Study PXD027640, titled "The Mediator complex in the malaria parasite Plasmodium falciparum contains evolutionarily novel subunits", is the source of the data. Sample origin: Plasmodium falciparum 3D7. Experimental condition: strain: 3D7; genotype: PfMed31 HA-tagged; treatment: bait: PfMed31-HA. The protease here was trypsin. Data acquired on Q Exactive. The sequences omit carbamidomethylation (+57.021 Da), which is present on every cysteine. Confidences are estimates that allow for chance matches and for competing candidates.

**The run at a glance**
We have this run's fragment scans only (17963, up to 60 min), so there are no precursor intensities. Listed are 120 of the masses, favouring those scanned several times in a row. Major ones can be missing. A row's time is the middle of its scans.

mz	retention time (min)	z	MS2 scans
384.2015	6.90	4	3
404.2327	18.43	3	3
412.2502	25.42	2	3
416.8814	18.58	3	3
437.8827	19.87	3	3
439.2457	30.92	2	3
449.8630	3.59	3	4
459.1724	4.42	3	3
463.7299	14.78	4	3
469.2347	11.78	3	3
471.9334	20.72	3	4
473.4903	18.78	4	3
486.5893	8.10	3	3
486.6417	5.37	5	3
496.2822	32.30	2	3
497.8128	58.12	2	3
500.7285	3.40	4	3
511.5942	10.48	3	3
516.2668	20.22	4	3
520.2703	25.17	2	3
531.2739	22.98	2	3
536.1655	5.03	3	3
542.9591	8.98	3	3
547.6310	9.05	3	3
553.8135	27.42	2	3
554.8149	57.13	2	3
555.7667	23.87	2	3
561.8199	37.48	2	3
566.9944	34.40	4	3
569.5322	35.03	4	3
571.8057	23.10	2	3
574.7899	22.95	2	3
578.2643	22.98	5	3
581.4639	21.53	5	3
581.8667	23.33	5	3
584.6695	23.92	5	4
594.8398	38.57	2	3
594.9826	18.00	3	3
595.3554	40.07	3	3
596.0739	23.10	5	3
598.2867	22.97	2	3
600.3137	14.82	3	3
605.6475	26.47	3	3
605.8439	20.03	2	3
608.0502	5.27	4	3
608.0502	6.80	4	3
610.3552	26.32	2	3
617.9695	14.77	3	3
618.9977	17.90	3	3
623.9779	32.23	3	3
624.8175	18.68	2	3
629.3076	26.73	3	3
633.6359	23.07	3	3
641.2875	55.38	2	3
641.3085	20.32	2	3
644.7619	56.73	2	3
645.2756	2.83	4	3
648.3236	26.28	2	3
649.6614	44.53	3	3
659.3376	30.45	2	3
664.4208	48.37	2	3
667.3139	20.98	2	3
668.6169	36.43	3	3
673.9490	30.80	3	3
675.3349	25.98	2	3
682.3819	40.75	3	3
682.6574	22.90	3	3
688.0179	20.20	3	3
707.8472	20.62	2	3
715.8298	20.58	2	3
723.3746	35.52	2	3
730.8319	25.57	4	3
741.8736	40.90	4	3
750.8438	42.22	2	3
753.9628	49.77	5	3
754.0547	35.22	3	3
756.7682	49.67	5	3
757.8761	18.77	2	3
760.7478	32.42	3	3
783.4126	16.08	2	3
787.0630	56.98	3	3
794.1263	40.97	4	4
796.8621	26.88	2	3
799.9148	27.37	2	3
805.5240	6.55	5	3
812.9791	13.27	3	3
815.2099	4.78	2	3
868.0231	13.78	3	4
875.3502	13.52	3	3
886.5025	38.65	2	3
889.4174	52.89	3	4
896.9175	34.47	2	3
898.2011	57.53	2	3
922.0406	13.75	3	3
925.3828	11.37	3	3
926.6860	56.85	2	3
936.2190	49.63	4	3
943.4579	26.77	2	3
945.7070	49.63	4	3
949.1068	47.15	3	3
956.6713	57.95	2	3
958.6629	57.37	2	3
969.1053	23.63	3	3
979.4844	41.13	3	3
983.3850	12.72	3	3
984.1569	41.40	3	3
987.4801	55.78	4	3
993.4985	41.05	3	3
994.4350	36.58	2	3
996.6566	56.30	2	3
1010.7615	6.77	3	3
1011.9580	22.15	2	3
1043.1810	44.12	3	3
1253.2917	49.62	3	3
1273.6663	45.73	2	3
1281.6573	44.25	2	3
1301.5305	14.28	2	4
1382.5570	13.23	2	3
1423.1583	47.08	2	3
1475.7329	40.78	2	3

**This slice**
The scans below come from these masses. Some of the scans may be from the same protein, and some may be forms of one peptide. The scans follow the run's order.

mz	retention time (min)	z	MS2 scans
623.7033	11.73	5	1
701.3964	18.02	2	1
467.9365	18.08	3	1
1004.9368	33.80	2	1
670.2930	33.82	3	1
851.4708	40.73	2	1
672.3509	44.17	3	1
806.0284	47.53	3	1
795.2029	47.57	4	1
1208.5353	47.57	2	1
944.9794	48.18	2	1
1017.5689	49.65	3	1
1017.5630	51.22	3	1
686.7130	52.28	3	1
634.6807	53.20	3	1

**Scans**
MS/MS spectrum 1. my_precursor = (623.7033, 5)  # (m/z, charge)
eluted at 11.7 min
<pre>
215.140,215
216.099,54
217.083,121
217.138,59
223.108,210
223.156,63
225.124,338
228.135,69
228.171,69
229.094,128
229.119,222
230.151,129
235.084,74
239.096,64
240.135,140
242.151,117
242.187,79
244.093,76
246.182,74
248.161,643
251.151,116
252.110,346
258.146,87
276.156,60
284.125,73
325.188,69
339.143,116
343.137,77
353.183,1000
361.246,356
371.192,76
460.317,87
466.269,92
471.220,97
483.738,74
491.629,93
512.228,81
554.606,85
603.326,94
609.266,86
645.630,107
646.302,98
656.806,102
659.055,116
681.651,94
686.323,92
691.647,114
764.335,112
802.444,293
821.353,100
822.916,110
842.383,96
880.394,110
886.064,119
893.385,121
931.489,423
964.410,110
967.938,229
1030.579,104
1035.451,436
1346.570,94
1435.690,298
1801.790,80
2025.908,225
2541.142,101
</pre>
Matches:
  (-17.03)-QLQIHDNKNQNHHNDNHLENNNVLTK - 90%
From: Zinc finger protein, putative (PF3D7_0409800, Q9U0I8)
Fragment annotation: y(2)+ 248.16; y(3)+ 361.25; y(4)+ 460.32; y(7)+ 802.44; y(8)+ 931.49; y(14)+++ 554.61; b(2)+ 225.12; b(3)+ 353.18; b(4)+ 466.27; b(5)+ 603.33; b(21)+ 2541.14; y(2)-H2O+ 230.15; b(12)-H2O+ 1435.69; a(3)+ 325.19; int. LT 215.14; int. EN-CO 216.10; int. IH-CO 223.16; int. NN 229.09; int. LQ 242.15; int. EN 244.09; int. IH 251.15; int. NH 252.11; int. NNN 343.14; int. LENN 471.22

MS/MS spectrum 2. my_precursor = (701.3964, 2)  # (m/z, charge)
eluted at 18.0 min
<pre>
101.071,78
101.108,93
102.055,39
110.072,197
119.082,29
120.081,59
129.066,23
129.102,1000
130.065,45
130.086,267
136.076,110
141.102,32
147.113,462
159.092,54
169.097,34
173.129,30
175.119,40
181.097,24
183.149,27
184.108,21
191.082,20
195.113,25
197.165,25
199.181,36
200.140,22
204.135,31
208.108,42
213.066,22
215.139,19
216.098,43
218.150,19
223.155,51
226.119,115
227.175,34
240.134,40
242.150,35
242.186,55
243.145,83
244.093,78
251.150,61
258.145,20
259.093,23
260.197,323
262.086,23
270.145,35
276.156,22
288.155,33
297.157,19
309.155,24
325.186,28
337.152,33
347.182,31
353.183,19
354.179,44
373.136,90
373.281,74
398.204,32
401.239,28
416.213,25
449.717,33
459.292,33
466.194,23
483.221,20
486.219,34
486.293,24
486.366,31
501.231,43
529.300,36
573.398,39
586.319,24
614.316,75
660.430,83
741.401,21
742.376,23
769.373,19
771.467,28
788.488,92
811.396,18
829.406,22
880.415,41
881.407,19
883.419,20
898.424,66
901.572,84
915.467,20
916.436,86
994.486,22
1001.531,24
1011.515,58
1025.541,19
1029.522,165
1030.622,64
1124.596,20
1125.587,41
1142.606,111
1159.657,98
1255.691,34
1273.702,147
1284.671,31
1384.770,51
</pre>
Matches:
  KNEEIQSSLILK - 90%
From: protein-histidine N-methyltransferase (PF3D7_1022100, C6S3D3)
Fragment annotation: y(1)+ 147.11; y(2)+ 260.20; y(3)+ 373.28; y(4)+ 486.37; y(5)+ 573.40; y(6)+ 660.43; y(7)+ 788.49; y(8)+ 901.57; y(9)+ 1030.62; y(10)+ 1159.66; y(11)+ 1273.70; b(2)+ 243.15; b(4)+ 501.23; b(5)+ 614.32; b(6)+ 742.38; b(7)+ 829.41; b(8)+ 916.44; b(9)+ 1029.52; b(10)+ 1142.61; b(11)+ 1255.69; y(1)-H2O+ 129.10; y(1)-NH3+ 130.09; y(2)-H2O+ 242.19; y(7)-NH3+ 771.47; b(2)-NH3+ 226.12; b(3)-H2O+ 354.18; b(4)-H2O+ 483.22; b(7)-H2O+ 811.40; b(8)-H2O+ 898.42; b(8)-H2O++ 449.72; b(9)-H2O+ 1011.52; b(10)-H2O+ 1124.60; b(10)-NH3+ 1125.59; a(1)+ 101.11; a(5)+ 586.32; a(9)+ 1001.53; int. LI-CO 199.18; int. QS 216.10; int. LI 227.18; int. IQ 242.15; int. NE 244.09; int. EE 259.09; int. SSL-H2O 270.15; int. SSL 288.16; int. NEE 373.14; int. SSLI 401.24; int. IQSS 416.21; int. NEEI 486.22; Imm-Q 101.07; Imm-E 102.06

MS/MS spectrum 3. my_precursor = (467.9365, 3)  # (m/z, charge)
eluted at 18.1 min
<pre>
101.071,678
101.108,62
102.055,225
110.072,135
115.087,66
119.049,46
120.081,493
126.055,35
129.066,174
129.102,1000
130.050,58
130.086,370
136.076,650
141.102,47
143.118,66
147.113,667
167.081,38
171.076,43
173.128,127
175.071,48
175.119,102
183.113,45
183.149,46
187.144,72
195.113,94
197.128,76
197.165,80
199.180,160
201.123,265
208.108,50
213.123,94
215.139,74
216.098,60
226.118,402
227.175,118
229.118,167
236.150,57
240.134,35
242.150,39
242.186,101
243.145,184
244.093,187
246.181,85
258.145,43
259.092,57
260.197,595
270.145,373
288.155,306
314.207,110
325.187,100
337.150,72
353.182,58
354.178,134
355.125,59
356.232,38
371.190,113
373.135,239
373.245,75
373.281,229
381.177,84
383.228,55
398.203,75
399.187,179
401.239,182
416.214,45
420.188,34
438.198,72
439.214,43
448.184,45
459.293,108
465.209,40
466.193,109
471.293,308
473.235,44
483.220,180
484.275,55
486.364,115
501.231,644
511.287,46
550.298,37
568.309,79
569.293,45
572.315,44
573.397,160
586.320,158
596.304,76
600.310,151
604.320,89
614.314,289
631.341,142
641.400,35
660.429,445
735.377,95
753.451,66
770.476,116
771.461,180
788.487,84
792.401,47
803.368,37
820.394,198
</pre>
The same neutral mass as scan 2, at another charge and at about the same time. Recurring here: scan 2's b(5)+, y(1)+, y(2)+, y(3)+, y(4)+, y(5)+, y(6)+ and y(7)+.
Matches:
  KNEEIQSSLILK - 99%
From: protein-histidine N-methyltransferase (PF3D7_1022100, C6S3D3)
Fragment annotation: y(1)+ 147.11; y(2)+ 260.20; y(3)+ 373.28; y(3)++ 187.14; y(4)+ 486.36; y(5)+ 573.40; y(6)+ 660.43; y(7)+ 788.49; b(2)+ 243.15; b(4)+ 501.23; b(5)+ 614.31; y(1)-H2O+ 129.10; y(1)-NH3+ 130.09; y(2)-H2O+ 242.19; y(7)-H2O+ 770.48; y(7)-NH3+ 771.46; b(2)-NH3+ 226.12; b(3)-H2O+ 354.18; b(4)-H2O+ 483.22; b(5)-H2O+ 596.30; a(1)+ 101.11; a(4)+ 473.24; a(5)+ 586.32; int. SSL-H2O 270.15; int. SSL 288.16; int. SLI 314.21; int. EIQ-H2O 353.18; int. NEE-H2O 355.13; int. EIQ 371.19; int. NEE 373.14; int. SSLI 401.24; int. IQSS 416.21; Imm-Q 101.07; Imm-E 102.06

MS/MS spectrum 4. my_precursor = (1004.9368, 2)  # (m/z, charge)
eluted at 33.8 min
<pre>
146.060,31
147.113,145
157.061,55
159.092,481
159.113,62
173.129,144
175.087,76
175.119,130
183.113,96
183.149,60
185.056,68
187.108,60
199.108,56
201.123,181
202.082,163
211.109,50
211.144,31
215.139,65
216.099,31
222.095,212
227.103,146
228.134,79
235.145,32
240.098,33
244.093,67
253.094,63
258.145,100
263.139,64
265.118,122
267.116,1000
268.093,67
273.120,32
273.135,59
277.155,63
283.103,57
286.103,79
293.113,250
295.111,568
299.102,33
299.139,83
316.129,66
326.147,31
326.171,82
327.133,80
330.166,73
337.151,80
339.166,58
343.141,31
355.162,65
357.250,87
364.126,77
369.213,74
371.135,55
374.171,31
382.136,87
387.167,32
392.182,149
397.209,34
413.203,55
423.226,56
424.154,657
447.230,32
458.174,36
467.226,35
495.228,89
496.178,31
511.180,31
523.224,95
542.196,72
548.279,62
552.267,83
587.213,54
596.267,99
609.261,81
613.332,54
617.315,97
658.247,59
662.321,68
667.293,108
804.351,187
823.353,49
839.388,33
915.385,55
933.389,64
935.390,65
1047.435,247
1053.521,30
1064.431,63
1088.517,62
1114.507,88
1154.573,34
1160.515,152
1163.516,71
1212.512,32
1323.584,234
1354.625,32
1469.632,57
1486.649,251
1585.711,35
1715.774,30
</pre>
Matches:
  MYEVYYLNEHDEFEK - 99%
From: protein-histidine N-methyltransferase (PF3D7_1022100, C6S3D3)
Fragment annotation: y(1)+ 147.11; y(3)+ 423.23; y(4)+ 552.27; y(5)+ 667.29; y(6)+ 804.35; y(7)+ 933.39; y(8)+ 1047.44; y(9)+ 1160.52; y(10)+ 1323.58; y(11)+ 1486.65; y(12)+ 1585.71; b(2)+ 295.11; b(3)+ 424.15; b(4)+ 523.22; y(2)-H2O+ 258.15; y(7)-H2O+ 915.39; y(11)-NH3+ 1469.63; a(2)+ 267.12; a(4)+ 495.23; int. NE-CO 216.10; int. LN 228.13; int. VY-CO 235.15; int. NE 244.09; int. HD 253.09; int. VY 263.14; int. YE-CO 265.12; int. YL 277.16; int. YE 293.11; int. YY-CO 299.14; int. YY 327.13; int. EHD-H2O 364.13; int. YEV-H2O 374.17; int. EHD 382.14; int. YEV 392.18; int. NEHD 496.18; int. EHDE 511.18

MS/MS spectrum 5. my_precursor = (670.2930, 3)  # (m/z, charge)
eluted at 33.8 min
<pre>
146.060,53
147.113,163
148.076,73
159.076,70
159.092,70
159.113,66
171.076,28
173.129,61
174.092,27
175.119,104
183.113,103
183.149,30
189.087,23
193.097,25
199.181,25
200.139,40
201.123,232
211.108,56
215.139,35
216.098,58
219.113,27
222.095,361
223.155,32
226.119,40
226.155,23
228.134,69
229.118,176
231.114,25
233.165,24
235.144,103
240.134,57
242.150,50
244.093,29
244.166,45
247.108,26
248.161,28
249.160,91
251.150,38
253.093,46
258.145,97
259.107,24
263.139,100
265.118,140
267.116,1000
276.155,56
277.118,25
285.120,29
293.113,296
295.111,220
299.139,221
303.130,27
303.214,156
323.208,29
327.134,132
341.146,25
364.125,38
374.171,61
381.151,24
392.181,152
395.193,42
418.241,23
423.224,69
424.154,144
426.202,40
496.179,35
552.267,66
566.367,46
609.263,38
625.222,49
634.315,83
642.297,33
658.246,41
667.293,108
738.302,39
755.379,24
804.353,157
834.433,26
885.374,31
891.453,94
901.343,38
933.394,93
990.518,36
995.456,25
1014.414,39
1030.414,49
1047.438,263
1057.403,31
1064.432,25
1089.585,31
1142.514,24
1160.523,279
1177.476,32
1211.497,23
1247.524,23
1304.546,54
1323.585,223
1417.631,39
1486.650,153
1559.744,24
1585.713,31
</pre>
Same neutral mass as scan 4, in a different charge state and at about the same time. Shared peaks include scan 4's y(5)+, y(6)+, y(7)+, y(8)+, y(9)+, y(10)+, y(11)+ and y(12)+.
Matches:
  MYEVYYLNEHDEFEK - 99%
From: protein-histidine N-methyltransferase (PF3D7_1022100, C6S3D3)
Fragment annotation: y(1)+ 147.11; y(2)+ 276.16; y(3)+ 423.22; y(4)+ 552.27; y(5)+ 667.29; y(6)+ 804.35; y(7)+ 933.39; y(8)+ 1047.44; y(9)+ 1160.52; y(10)+ 1323.59; y(11)+ 1486.65; y(12)+ 1585.71; b(2)+ 295.11; b(3)+ 424.15; y(2)-H2O+ 258.15; y(8)-NH3+ 1030.41; y(9)-H2O+ 1142.51; a(2)+ 267.12; int. YEV-H2O 374.17; int. NEH 381.15; int. YEV 392.18; int. VYY 426.20; int. NEHD 496.18

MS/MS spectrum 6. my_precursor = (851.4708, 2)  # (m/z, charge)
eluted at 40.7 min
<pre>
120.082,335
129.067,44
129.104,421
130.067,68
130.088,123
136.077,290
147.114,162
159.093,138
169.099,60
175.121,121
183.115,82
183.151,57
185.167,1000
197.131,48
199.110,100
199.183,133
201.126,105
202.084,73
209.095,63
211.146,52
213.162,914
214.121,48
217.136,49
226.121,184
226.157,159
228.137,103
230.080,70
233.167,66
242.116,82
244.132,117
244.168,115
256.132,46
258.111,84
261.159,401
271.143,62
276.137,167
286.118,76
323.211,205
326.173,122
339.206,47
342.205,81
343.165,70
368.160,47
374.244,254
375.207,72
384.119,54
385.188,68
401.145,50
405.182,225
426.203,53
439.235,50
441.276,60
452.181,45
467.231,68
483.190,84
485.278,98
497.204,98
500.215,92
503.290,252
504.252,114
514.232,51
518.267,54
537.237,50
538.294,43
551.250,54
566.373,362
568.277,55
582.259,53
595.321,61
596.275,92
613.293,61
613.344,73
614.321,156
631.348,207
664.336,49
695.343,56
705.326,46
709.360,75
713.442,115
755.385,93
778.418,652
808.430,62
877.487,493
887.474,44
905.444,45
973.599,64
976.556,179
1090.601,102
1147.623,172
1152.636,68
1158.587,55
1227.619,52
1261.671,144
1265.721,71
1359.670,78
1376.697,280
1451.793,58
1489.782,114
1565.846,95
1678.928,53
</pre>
Matches:
  VLLDNGNVVFQELNK - 90%
From: protein-histidine N-methyltransferase (PF3D7_1022100, C6S3D3)
Fragment annotation: y(1)+ 147.11; y(2)+ 261.16; y(3)+ 374.24; y(4)+ 503.29; y(5)+ 631.35; y(6)+ 778.42; y(7)+ 877.49; y(8)+ 976.56; y(9)+ 1090.60; y(10)+ 1147.62; y(11)+ 1261.67; y(12)+ 1376.70; y(13)+ 1489.78; b(2)+ 213.16; b(4)+ 441.28; y(1)-H2O+ 129.10; y(1)-NH3+ 130.09; y(2)-NH3+ 244.13; y(4)-H2O+ 485.28; y(5)-NH3+ 614.32; y(12)-NH3+ 1359.67; b(5)-NH3+ 538.29; b(6)-NH3+ 595.32; b(7)-NH3+ 709.36; b(8)-NH3+ 808.43; a(2)+ 185.17; int. DN-CO 202.08; int. NV 214.12; int. LN 228.14; int. DN 230.08; int. QE 258.11; int. GNV 271.14; int. FQ 276.14; int. NGN 286.12; int. LLD 342.21; int. LDN 343.17; int. VFQ 375.21; int. NGNV 385.19; int. DNGN 401.15; int. FQE 405.18; int. VFQE 504.25; int. FQEL 518.27; Imm-F 120.08

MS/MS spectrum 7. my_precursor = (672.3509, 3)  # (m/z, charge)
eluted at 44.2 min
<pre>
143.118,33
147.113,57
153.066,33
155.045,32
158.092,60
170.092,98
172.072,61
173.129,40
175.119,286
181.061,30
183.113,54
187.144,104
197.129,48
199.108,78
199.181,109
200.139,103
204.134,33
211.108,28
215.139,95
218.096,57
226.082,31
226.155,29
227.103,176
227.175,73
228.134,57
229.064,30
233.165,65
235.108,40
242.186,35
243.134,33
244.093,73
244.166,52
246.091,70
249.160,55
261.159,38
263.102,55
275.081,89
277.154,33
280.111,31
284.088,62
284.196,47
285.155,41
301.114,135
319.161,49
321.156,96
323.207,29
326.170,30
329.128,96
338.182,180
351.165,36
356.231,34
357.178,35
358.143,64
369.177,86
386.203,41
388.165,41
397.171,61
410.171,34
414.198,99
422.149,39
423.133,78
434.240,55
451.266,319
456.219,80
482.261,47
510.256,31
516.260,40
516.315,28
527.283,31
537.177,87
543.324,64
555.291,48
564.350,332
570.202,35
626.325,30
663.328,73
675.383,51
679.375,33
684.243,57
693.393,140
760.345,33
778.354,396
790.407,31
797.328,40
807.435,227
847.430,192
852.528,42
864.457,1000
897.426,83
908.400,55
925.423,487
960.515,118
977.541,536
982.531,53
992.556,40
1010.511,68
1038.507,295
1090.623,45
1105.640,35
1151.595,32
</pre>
Matches:
  KLNCFDFILGNEILYR - 99%
From: protein-histidine N-methyltransferase (PF3D7_1022100, C6S3D3)
Fragment annotation: y(1)+ 175.12; y(2)+ 338.18; y(3)+ 451.27; y(4)+ 564.35; y(5)+ 693.39; y(6)+ 807.44; y(7)+ 864.46; y(8)+ 977.54; y(9)+ 1090.62; b(2)+ 242.19; b(3)+ 356.23; b(4)+ 516.26; b(5)+ 663.33; b(6)+ 778.35; b(7)+ 925.42; b(8)+ 1038.51; b(9)+ 1151.60; y(1)-NH3+ 158.09; y(2)-NH3+ 321.16; y(3)-NH3+ 434.24; y(5)-H2O+ 675.38; y(6)-NH3+ 790.41; y(7)-NH3+ 847.43; y(8)-NH3+ 960.52; b(6)-H2O+ 760.35; b(7)-NH3+ 908.40; a(7)+ 897.43; a(8)+ 1010.51; int. GN 172.07; int. IL-CO 199.18; int. LN-CO 200.14; int. EI-CO 215.14; int. NE-H2O 226.08; int. IL 227.18; int. LN 228.13; int. FI-CO 233.17; int. FD-CO 235.11; int. EI 243.13; int. NE 244.09; int. LY-CO 249.16; int. FI 261.16; int. FD 263.10; int. NC 275.08; int. LY 277.15; int. ILG 284.20; int. LGN 285.16; int. GNE 301.11; int. NEI 357.18; int. LNC 388.17; int. FDF 410.17; int. LGNE 414.20; int. NCF 422.15; int. CFD 423.13; int. NCFD 537.18; int. CFDF 570.20

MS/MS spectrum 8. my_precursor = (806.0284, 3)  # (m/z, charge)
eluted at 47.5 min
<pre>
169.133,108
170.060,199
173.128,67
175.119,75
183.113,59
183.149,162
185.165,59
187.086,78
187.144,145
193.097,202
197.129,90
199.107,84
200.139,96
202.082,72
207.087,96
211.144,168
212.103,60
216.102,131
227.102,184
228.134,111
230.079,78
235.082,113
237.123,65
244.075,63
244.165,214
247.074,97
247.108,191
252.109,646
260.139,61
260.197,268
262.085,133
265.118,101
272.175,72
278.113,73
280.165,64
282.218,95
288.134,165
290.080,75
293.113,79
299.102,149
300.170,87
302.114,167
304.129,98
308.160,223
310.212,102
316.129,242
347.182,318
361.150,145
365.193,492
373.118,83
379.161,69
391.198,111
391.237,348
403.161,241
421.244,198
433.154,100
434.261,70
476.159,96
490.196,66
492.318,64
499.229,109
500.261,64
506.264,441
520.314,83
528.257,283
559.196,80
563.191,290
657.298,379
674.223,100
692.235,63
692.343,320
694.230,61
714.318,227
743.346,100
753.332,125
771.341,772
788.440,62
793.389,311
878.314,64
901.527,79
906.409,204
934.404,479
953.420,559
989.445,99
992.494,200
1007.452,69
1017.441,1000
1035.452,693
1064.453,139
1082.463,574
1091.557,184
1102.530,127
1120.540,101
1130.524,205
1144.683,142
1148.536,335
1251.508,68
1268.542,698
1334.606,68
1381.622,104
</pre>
Matches:
  HNIYEGGYTIWECTWDMLK - 99%
From: protein-histidine N-methyltransferase (PF3D7_1022100, C6S3D3)
Fragment annotation: y(2)+ 260.20; y(3)+ 391.24; y(4)+ 506.26; y(5)+ 692.34; y(6)+ 793.39; y(7)+ 953.42; y(8)+ 1082.46; y(9)+ 1268.54; y(10)+ 1381.62; b(2)+ 252.11; b(3)+ 365.19; b(4)+ 528.26; b(5)+ 657.30; b(6)+ 714.32; b(7)+ 771.34; b(8)+ 934.40; b(9)+ 1035.45; b(10)+ 1148.54; b(11)+ 1334.61; y(8)-H2O+ 1064.45; y(9)-NH3+ 1251.51; b(2)-NH3+ 235.08; b(3)-H2O+ 347.18; b(7)-H2O+ 753.33; b(9)-H2O+ 1017.44; b(10)-H2O+ 1130.52; a(4)+ 500.26; a(7)+ 743.35; a(8)+ 906.41; a(9)+ 1007.45; a(10)+ 1120.54; int. NI-CO 200.14; int. NI 228.13; int. YT-CO 237.12; int. CT-H2O 244.08; int. DM 247.07; int. YT-H2O 247.11; int. TW-CO 260.14; int. CT 262.09; int. YT 265.12; int. IW-CO 272.18; int. GGY 278.11; int. TW 288.13; int. EC 290.08; int. YE 293.11; int. IW 300.17; int. WD 302.11; int. WE 316.13; int. GGYT 379.16; int. NIY 391.20; int. TWD 403.16; int. WDM 433.15; int. WEC 476.16; int. CTWD 563.19

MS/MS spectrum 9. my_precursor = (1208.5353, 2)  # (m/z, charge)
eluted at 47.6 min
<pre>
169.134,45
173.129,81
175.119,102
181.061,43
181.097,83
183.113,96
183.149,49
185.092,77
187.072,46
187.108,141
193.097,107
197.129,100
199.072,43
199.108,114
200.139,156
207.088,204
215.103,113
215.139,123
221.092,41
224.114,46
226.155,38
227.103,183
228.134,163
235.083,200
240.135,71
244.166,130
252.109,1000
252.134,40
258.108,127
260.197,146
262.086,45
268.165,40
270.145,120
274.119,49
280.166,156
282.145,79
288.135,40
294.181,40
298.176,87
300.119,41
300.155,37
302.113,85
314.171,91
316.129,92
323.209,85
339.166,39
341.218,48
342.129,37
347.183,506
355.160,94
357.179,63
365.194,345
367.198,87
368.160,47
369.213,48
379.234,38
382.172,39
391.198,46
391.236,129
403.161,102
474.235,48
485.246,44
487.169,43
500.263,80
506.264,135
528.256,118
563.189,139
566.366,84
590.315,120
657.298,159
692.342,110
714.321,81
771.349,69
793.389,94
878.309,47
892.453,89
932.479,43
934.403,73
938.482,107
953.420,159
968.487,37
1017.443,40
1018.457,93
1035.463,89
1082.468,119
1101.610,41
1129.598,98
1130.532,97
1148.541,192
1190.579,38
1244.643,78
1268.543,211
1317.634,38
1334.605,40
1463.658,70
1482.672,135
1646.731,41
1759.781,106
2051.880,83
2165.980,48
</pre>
The same neutral mass as scan 8, in a different charge state and at about the same time. The peaks in common include that scan's y(2)+, y(3)+, y(4)+, y(5)+, y(6)+, y(7)+, y(8)+ and y(9)+.
Matches:
  HNIYEGGYTIWECTWDMLK - 99%
From: protein-histidine N-methyltransferase (PF3D7_1022100, C6S3D3)
Fragment annotation: y(2)+ 260.20; y(3)+ 391.24; y(4)+ 506.26; y(5)+ 692.34; y(6)+ 793.39; y(7)+ 953.42; y(8)+ 1082.47; y(9)+ 1268.54; y(11)+ 1482.67; y(14)+ 1759.78; y(16)+ 2051.88; b(2)+ 252.11; b(3)+ 365.19; b(4)+ 528.26; b(5)+ 657.30; b(6)+ 714.32; b(7)+ 771.35; b(8)+ 934.40; b(9)+ 1035.46; b(10)+ 1148.54; b(11)+ 1334.61; b(12)+ 1463.66; b(2)-NH3+ 235.08; b(3)-H2O+ 347.18; b(9)-H2O+ 1017.44; b(10)-H2O+ 1130.53; a(2)+ 224.11; a(4)+ 500.26; int. EG 187.07; int. GY-CO 193.10; int. TI-H2O 197.13; int. NI-CO 200.14; int. TI 215.14; int. GY 221.09; int. NI 228.13; int. CT 262.09; int. WD-CO 274.12; int. TW 288.14; int. WD 302.11; int. WE 316.13; int. NIY 391.20; int. TWD 403.16; int. CTWD 563.19

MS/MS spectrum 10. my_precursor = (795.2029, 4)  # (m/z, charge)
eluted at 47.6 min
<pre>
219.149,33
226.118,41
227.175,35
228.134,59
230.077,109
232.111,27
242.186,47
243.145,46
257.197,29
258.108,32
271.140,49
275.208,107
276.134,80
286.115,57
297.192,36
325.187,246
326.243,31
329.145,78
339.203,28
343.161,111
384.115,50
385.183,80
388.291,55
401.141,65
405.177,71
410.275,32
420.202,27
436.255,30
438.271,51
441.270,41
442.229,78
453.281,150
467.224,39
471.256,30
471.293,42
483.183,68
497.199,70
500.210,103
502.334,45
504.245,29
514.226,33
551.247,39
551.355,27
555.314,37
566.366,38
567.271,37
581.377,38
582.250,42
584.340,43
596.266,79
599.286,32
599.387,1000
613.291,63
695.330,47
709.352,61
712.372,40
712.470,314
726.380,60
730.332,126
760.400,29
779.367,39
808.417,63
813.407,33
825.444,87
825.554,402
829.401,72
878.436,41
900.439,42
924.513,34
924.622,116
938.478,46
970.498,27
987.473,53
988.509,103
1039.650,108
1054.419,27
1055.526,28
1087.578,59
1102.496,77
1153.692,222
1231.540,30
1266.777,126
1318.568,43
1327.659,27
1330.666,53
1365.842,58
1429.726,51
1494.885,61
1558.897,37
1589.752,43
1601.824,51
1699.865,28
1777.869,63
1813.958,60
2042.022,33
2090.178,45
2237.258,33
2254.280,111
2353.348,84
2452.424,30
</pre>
Relative to scan 6, this peptide measures about 1475.86 Da heavier. Recurring here: scan 6's b(4)+. Moved by the same mass: scan 6's y(6)+ to 2254.28 (y(19)+ here), y(7)+ to 2353.35 (y(20)+ here), y(8)+ to 2452.42 (y(21)+ here).
Matches:
  VLLDNGNVVFQELNKEVINDVLLPNIKK - 99%
From: protein-histidine N-methyltransferase (PF3D7_1022100, C6S3D3)
Fragment annotation: y(2)+ 275.21; y(3)+ 388.29; y(4)+ 502.33; y(5)+ 599.39; y(6)+ 712.47; y(7)+ 825.55; y(8)+ 924.62; y(9)+ 1039.65; y(10)+ 1153.69; y(11)+ 1266.78; y(12)+ 1365.84; y(13)+ 1494.89; y(19)+ 2254.28; y(20)+ 2353.35; y(21)+ 2452.42; b(3)+ 326.24; b(4)+ 441.27; b(5)+ 555.31; b(7)+ 726.38; b(8)+ 825.44; b(9)+ 924.51; y(2)-H2O+ 257.20; y(18)-NH3+ 2090.18; y(19)-NH3+ 2237.26; b(7)-NH3+ 709.35; b(8)-NH3+ 808.42; int. LL 227.18; int. LN 228.13; int. DN 230.08; int. IK 242.19; int. NK 243.15; int. QE 258.11; int. GNV 271.14; int. FQ 276.13; int. NGN 286.12; int. LPN 325.19; int. NDV 329.15; int. LDN 343.16; int. NGNV 385.18; int. DNGN 401.14; int. FQE 405.18; int. LLPN 438.27; int. VIND 442.23; int. PNIK 453.28; int. NKEV 471.26; int. VFQE 504.25

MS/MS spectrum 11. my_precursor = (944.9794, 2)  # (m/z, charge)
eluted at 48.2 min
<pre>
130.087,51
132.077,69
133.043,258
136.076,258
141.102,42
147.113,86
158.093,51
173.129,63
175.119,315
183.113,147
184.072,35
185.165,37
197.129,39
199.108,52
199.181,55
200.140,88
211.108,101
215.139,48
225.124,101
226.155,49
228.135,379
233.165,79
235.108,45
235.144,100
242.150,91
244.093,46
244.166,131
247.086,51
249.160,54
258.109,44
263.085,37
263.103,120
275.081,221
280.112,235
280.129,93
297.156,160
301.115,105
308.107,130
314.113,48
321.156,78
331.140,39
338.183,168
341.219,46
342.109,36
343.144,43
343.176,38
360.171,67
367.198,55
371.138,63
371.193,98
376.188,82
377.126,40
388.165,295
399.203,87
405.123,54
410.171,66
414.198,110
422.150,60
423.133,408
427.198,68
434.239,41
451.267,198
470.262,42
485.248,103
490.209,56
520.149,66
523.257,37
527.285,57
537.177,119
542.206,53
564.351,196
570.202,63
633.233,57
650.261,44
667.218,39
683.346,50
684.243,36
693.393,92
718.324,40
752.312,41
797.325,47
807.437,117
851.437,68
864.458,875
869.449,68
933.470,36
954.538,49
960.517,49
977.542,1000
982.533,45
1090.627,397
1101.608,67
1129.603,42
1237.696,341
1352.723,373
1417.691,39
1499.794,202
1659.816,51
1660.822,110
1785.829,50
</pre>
Matches:
  LNCFDFILGNEILYR as its M+2 isotope - 99%
From: protein-histidine N-methyltransferase (PF3D7_1022100, C6S3D3)
Fragment annotation: y(1)+ 175.12; y(2)+ 338.18; y(3)+ 451.27; y(4)+ 564.35; y(5)+ 693.39; y(6)+ 807.44; y(7)+ 864.46; y(8)+ 977.54; y(9)+ 1090.63; y(10)+ 1237.70; y(11)+ 1352.72; y(12)+ 1499.79; y(13)+ 1659.82; b(2)+ 228.14; b(3)+ 388.17; b(5)+ 650.26; b(6)+ 797.33; y(1)-NH3+ 158.09; y(2)-NH3+ 321.16; y(3)-NH3+ 434.24; y(8)-NH3+ 960.52; b(2)-NH3+ 211.11; b(3)-NH3+ 371.14; b(5)-NH3+ 633.23; a(2)+ 200.14; a(3)+ 360.17; int. FD-CO 235.11; int. NE 244.09; int. NC-CO 247.09; int. FD 263.10; int. NC 275.08; int. CF-CO 280.11; int. GNE 301.12; int. CF 308.11; int. DFI 376.19; int. FDF 410.17; int. LGNE 414.20; int. NCF 422.15; int. CFD 423.13; int. NEIL 470.26; int. FDFI 523.26; int. NCFD 537.18; int. CFDF 570.20; Imm-C(cam) 133.04; Imm-Y 136.08; y(13)+ isotope 1660.82

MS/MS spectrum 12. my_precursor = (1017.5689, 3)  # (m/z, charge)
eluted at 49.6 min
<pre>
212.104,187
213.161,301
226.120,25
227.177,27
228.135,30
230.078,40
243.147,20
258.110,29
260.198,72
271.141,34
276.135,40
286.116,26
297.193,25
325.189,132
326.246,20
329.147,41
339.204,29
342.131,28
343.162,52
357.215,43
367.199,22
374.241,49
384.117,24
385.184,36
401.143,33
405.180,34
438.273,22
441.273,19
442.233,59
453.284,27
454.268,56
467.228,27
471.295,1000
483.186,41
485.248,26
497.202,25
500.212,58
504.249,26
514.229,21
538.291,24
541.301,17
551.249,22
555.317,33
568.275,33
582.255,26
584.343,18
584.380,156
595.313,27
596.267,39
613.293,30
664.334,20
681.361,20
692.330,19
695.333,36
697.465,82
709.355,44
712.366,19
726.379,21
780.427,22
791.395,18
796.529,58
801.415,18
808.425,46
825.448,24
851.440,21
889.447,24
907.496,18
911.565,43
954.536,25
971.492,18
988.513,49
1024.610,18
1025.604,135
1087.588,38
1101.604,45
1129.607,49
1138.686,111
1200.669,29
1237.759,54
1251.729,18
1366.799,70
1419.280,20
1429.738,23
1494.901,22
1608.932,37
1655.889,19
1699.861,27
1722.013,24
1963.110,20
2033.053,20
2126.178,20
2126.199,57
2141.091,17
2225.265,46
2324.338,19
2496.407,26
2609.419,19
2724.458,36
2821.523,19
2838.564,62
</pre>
Matches:
  VLLDNGNVVFQELNKEVINDVLLPNIK as its M+1 isotope - 99%
From: protein-histidine N-methyltransferase (PF3D7_1022100, C6S3D3)
Fragment annotation: y(2)+ 260.20; y(3)+ 374.24; y(4)+ 471.30; y(5)+ 584.38; y(6)+ 697.47; y(7)+ 796.53; y(8)+ 911.57; y(9)+ 1025.60; y(10)+ 1138.69; y(11)+ 1237.76; y(12)+ 1366.80; y(13)+ 1494.90; y(14)+ 1608.93; y(15)+ 1722.01; y(18)+ 2126.18; y(19)+ 2225.27; y(20)+ 2324.34; y(23)+ 2609.42; y(24)+ 2724.46; y(25)++ 1419.28; b(2)+ 213.16; b(3)+ 326.25; b(4)+ 441.27; b(5)+ 555.32; b(7)+ 726.38; b(8)+ 825.45; y(3)-NH3+ 357.22; y(4)-H2O+ 453.28; y(4)-NH3+ 454.27; b(5)-NH3+ 538.29; b(6)-NH3+ 595.31; b(7)-NH3+ 709.36; b(8)-NH3+ 808.43; b(9)-NH3+ 907.50; int. PN 212.10; int. LL 227.18; int. LN 228.14; int. DN 230.08; int. NK 243.15; int. QE 258.11; int. GNV 271.14; int. FQ 276.14; int. NGN 286.12; int. LPN 325.19; int. NDV 329.15; int. LDN 343.16; int. NGNV 385.18; int. DNGN 401.14; int. FQE 405.18; int. LLPN 438.27; int. VIND 442.23; int. VFQE 504.25

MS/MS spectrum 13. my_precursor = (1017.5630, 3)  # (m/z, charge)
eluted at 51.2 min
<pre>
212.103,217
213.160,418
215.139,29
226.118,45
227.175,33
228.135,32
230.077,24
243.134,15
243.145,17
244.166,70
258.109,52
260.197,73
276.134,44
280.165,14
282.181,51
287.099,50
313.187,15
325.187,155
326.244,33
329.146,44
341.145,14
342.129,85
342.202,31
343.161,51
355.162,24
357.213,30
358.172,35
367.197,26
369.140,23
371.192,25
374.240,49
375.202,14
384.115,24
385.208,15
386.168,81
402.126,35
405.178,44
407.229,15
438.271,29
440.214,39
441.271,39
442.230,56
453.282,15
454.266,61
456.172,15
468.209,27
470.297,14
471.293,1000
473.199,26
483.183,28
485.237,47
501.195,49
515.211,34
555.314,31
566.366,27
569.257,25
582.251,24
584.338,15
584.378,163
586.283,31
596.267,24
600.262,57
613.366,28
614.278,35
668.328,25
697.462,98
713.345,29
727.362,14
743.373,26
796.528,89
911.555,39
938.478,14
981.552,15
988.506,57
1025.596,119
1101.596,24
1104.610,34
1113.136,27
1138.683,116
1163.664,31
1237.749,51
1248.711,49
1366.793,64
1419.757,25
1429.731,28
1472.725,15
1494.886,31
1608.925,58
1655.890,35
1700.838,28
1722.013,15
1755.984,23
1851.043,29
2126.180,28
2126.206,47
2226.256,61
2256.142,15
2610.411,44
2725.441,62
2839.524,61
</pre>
Relative to scan 10, this peptide measures about 127.12 Da lighter. Recurring here: scan 10's b(3)+, b(4)+ and b(5)+.
Matches:
  VLLDNGN(+0.98)VVFQELNKEVINDVLLPNIK - 75%
  VLLDN(+0.98)GNVVFQELNKEVINDVLLPNIK - 20%
The site of the modification is ambiguous.
From: protein-histidine N-methyltransferase (PF3D7_1022100, C6S3D3)
Fragment annotation under the best match: y(2)+ 260.20; y(3)+ 374.24; y(4)+ 471.29; y(5)+ 584.38; y(6)+ 697.46; y(7)+ 796.53; y(8)+ 911.56; y(9)+ 1025.60; y(10)+ 1138.68; y(11)+ 1237.75; y(12)+ 1366.79; y(13)+ 1494.89; y(14)+ 1608.93; y(15)+ 1722.01; y(16)+ 1851.04; y(18)+ 2126.18; y(19)++ 1113.14; y(23)+ 2610.41; y(24)+ 2725.44; y(25)++ 1419.76; b(2)+ 213.16; b(3)+ 326.24; b(4)+ 441.27; b(5)+ 555.31; b(7)+ 727.36; y(3)-NH3+ 357.21; y(4)-H2O+ 453.28; y(4)-NH3+ 454.27; y(17)-NH3++ 981.55; y(19)-NH3++ 1104.61; int. PN 212.10; int. EL-CO 215.14; int. LL 227.18; int. LN 228.14; int. DN 230.08; int. EL 243.13; int. NK 243.15; int. QE 258.11; int. FQ 276.13; int. DNG 287.10; int. LPN 325.19; int. NDV 329.15; int. LLD 342.20; int. LDN 343.16; int. QEL 371.19; int. VFQ 375.20; int. NGN(+0.98)V 386.17; int. DNGN(+0.98) 402.13; int. FQE 405.18; int. LLPN 438.27; int. VIND 442.23; int. KEVI 470.30; int. QELN 485.24

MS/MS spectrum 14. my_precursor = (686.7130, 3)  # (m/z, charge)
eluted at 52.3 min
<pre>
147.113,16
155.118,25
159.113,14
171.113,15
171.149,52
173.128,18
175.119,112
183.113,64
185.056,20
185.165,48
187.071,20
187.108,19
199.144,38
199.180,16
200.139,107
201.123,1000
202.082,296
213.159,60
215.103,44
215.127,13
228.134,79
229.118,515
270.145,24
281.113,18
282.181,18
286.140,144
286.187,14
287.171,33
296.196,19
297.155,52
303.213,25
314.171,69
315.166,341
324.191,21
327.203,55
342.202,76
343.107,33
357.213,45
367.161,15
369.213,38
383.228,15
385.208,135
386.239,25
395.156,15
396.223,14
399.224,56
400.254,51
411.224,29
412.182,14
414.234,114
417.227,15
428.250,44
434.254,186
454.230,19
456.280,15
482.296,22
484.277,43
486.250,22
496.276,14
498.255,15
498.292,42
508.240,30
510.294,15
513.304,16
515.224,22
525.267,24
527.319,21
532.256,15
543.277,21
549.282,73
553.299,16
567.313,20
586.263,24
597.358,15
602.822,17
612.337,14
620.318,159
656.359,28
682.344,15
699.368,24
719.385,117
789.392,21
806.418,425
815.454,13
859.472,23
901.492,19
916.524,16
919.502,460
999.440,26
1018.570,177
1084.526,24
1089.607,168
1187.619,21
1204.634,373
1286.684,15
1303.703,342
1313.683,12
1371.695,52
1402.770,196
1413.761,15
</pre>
Matches:
  DLLSNIVVDAVLSVADMKR - 99%
From: T-complex protein 1 subunit epsilon (PF3D7_0320300, O97282)
Fragment annotation: y(1)+ 175.12; y(2)+ 303.21; y(3)+ 434.25; y(4)+ 549.28; y(5)+ 620.32; y(6)+ 719.39; y(7)+ 806.42; y(8)+ 919.50; y(9)+ 1018.57; y(10)+ 1089.61; y(11)+ 1204.63; y(11)++ 602.82; y(12)+ 1303.70; y(13)+ 1402.77; y(15)++ 815.45; b(2)+ 229.12; b(3)+ 342.20; b(5)+ 543.28; b(6)+ 656.36; y(2)-NH3+ 286.19; y(3)-NH3+ 417.23; y(4)-NH3+ 532.26; y(7)-NH3+ 789.39; y(8)-H2O+ 901.49; y(12)-NH3+ 1286.68; b(3)-H2O+ 324.19; b(4)-H2O+ 411.22; b(5)-H2O+ 525.27; a(2)+ 201.12; int. SV-CO 159.11; int. AV 171.11; int. VV-CO 171.15; int. IV-CO 185.17; int. DA 187.07; int. SV 187.11; int. VV 199.14; int. NI-CO 200.14; int. SN 202.08; int. IV 213.16; int. VD 215.10; int. NI 228.13; int. VDA 286.14; int. LSN-H2O 297.16; int. VVD 314.17; int. LSN 315.17; int. NIV 327.20; int. VVDA 385.21; int. DAVL 399.22; int. SNIV 414.23; int. LLSN 428.25

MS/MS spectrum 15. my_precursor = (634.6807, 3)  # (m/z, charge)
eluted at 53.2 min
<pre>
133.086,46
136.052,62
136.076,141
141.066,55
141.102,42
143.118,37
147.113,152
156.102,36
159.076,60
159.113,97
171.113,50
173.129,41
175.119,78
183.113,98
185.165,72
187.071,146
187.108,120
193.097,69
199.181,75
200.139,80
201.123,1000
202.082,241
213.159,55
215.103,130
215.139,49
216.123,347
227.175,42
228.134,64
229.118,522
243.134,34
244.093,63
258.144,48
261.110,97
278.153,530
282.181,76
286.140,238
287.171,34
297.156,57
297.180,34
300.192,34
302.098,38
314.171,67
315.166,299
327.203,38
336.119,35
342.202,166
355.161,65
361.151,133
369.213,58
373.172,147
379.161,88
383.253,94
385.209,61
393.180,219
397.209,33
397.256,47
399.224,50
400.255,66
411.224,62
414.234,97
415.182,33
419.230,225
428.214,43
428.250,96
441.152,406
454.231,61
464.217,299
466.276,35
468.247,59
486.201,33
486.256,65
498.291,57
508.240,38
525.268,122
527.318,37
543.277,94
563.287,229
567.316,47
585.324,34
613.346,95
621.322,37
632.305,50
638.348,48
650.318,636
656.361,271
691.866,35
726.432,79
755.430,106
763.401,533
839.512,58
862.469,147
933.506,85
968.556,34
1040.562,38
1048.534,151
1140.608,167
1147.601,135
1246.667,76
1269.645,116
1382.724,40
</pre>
Against scan 14, the neutral mass is about 156.10 Da lighter. Shared peaks include that scan's b(2)+, b(3)+, b(5)+ and b(6)+. Shifted by that mass: scan 14's y(2)+ to 147.11 (y(1)+ here), y(3)+ to 278.15 (y(2)+ here), y(4)+ to 393.18 (y(3)+ here), y(5)+ to 464.22 (y(4)+ here), y(6)+ to 563.29 (y(5)+ here).
Matches:
  DLLSNIVVDAVLSVADMK - 99%
From: T-complex protein 1 subunit epsilon (PF3D7_0320300, O97282)
Fragment annotation: y(1)+ 147.11; y(2)+ 278.15; y(3)+ 393.18; y(4)+ 464.22; y(5)+ 563.29; y(6)+ 650.32; y(7)+ 763.40; y(8)+ 862.47; y(9)+ 933.51; y(10)+ 1048.53; y(11)+ 1147.60; y(12)+ 1246.67; b(2)+ 229.12; b(3)+ 342.20; b(5)+ 543.28; b(6)+ 656.36; b(7)+ 755.43; b(10)+ 1040.56; y(6)-H2O+ 632.31; b(4)-H2O+ 411.22; b(5)-H2O+ 525.27; b(6)-H2O+ 638.35; a(2)+ 201.12; int. AV-CO 143.12; int. SV-CO 159.11; int. AV 171.11; int. IV-CO 185.17; int. SV 187.11; int. LL-CO 199.18; int. NI-CO 200.14; int. SN 202.08; int. IV 213.16; int. VD 215.10; int. LL 227.18; int. NI 228.13; int. SVA 258.14; int. VLS-H2O 282.18; int. VDA 286.14; int. LSN-H2O 297.16; int. VLS 300.19; int. VVD 314.17; int. LSN 315.17; int. NIV 327.20; int. SVAD 373.17; int. VVDA 385.21; int. DAVL 399.22; int. SNIV 414.23; int. LLSN 428.25
Apparently also in the isolation window: ADGYIIEGDELLFYKR, 3+, precursor 634.66. Ions: y(1)+ 175.12; b(2)+ 187.07; b(3)+ 244.09; y(3)+ 466.28; y(4)+ 613.35; y(5)+ 726.43; y(6)+ 839.51; y(7)+ 968.56; y(9)+ 1140.61; y(10)+ 1269.65; y(11)+ 1382.72

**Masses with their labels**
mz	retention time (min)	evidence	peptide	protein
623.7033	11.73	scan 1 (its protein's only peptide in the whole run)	(-17.03)-QLQIHDNKNQNHHNDNHLENNNVLTK	Zinc finger protein, putative (Q9U0I8) (rests on one peptide)
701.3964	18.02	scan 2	KNEEIQSSLILK	protein-histidine N-methyltransferase (C6S3D3)
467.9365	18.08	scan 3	KNEEIQSSLILK	protein-histidine N-methyltransferase (C6S3D3)
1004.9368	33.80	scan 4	MYEVYYLNEHDEFEK	protein-histidine N-methyltransferase (C6S3D3)
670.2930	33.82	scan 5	MYEVYYLNEHDEFEK	protein-histidine N-methyltransferase (C6S3D3)
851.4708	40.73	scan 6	VLLDNGNVVFQELNK	protein-histidine N-methyltransferase (C6S3D3)
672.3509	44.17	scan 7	KLNCFDFILGNEILYR	protein-histidine N-methyltransferase (C6S3D3)
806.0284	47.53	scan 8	HNIYEGGYTIWECTWDMLK	protein-histidine N-methyltransferase (C6S3D3)
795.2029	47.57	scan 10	VLLDNGNVVFQELNKEVINDVLLPNIKK	protein-histidine N-methyltransferase (C6S3D3)
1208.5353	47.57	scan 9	HNIYEGGYTIWECTWDMLK	protein-histidine N-methyltransferase (C6S3D3)
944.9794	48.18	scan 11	LNCFDFILGNEILYR as its M+2 isotope	protein-histidine N-methyltransferase (C6S3D3)
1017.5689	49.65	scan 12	VLLDNGNVVFQELNKEVINDVLLPNIK as its M+1 isotope	protein-histidine N-methyltransferase (C6S3D3)
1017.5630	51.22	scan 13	VLLDNGN(+0.98)VVFQELNKEVINDVLLPNIK (site uncertain)	protein-histidine N-methyltransferase (C6S3D3)
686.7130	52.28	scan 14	DLLSNIVVDAVLSVADMKR	T-complex protein 1 subunit epsilon (O97282)
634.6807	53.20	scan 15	DLLSNIVVDAVLSVADMK	T-complex protein 1 subunit epsilon (O97282)

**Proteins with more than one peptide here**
- Scans 2, 3, 4, 5, 6, 7, 8, 9, 10, 11, 12 and 13: 8 peptides of protein-histidine N-methyltransferase (PF3D7_1022100, C6S3D3). These scans cover residues 1-15, 19-30, 45-63, 91-118 and 163-178 of its 259 residues.
- Scans 14 and 15: 2 peptides of T-complex protein 1 subunit epsilon (PF3D7_0320300, O97282). These scans cover residues 178-196 of its 535 residues.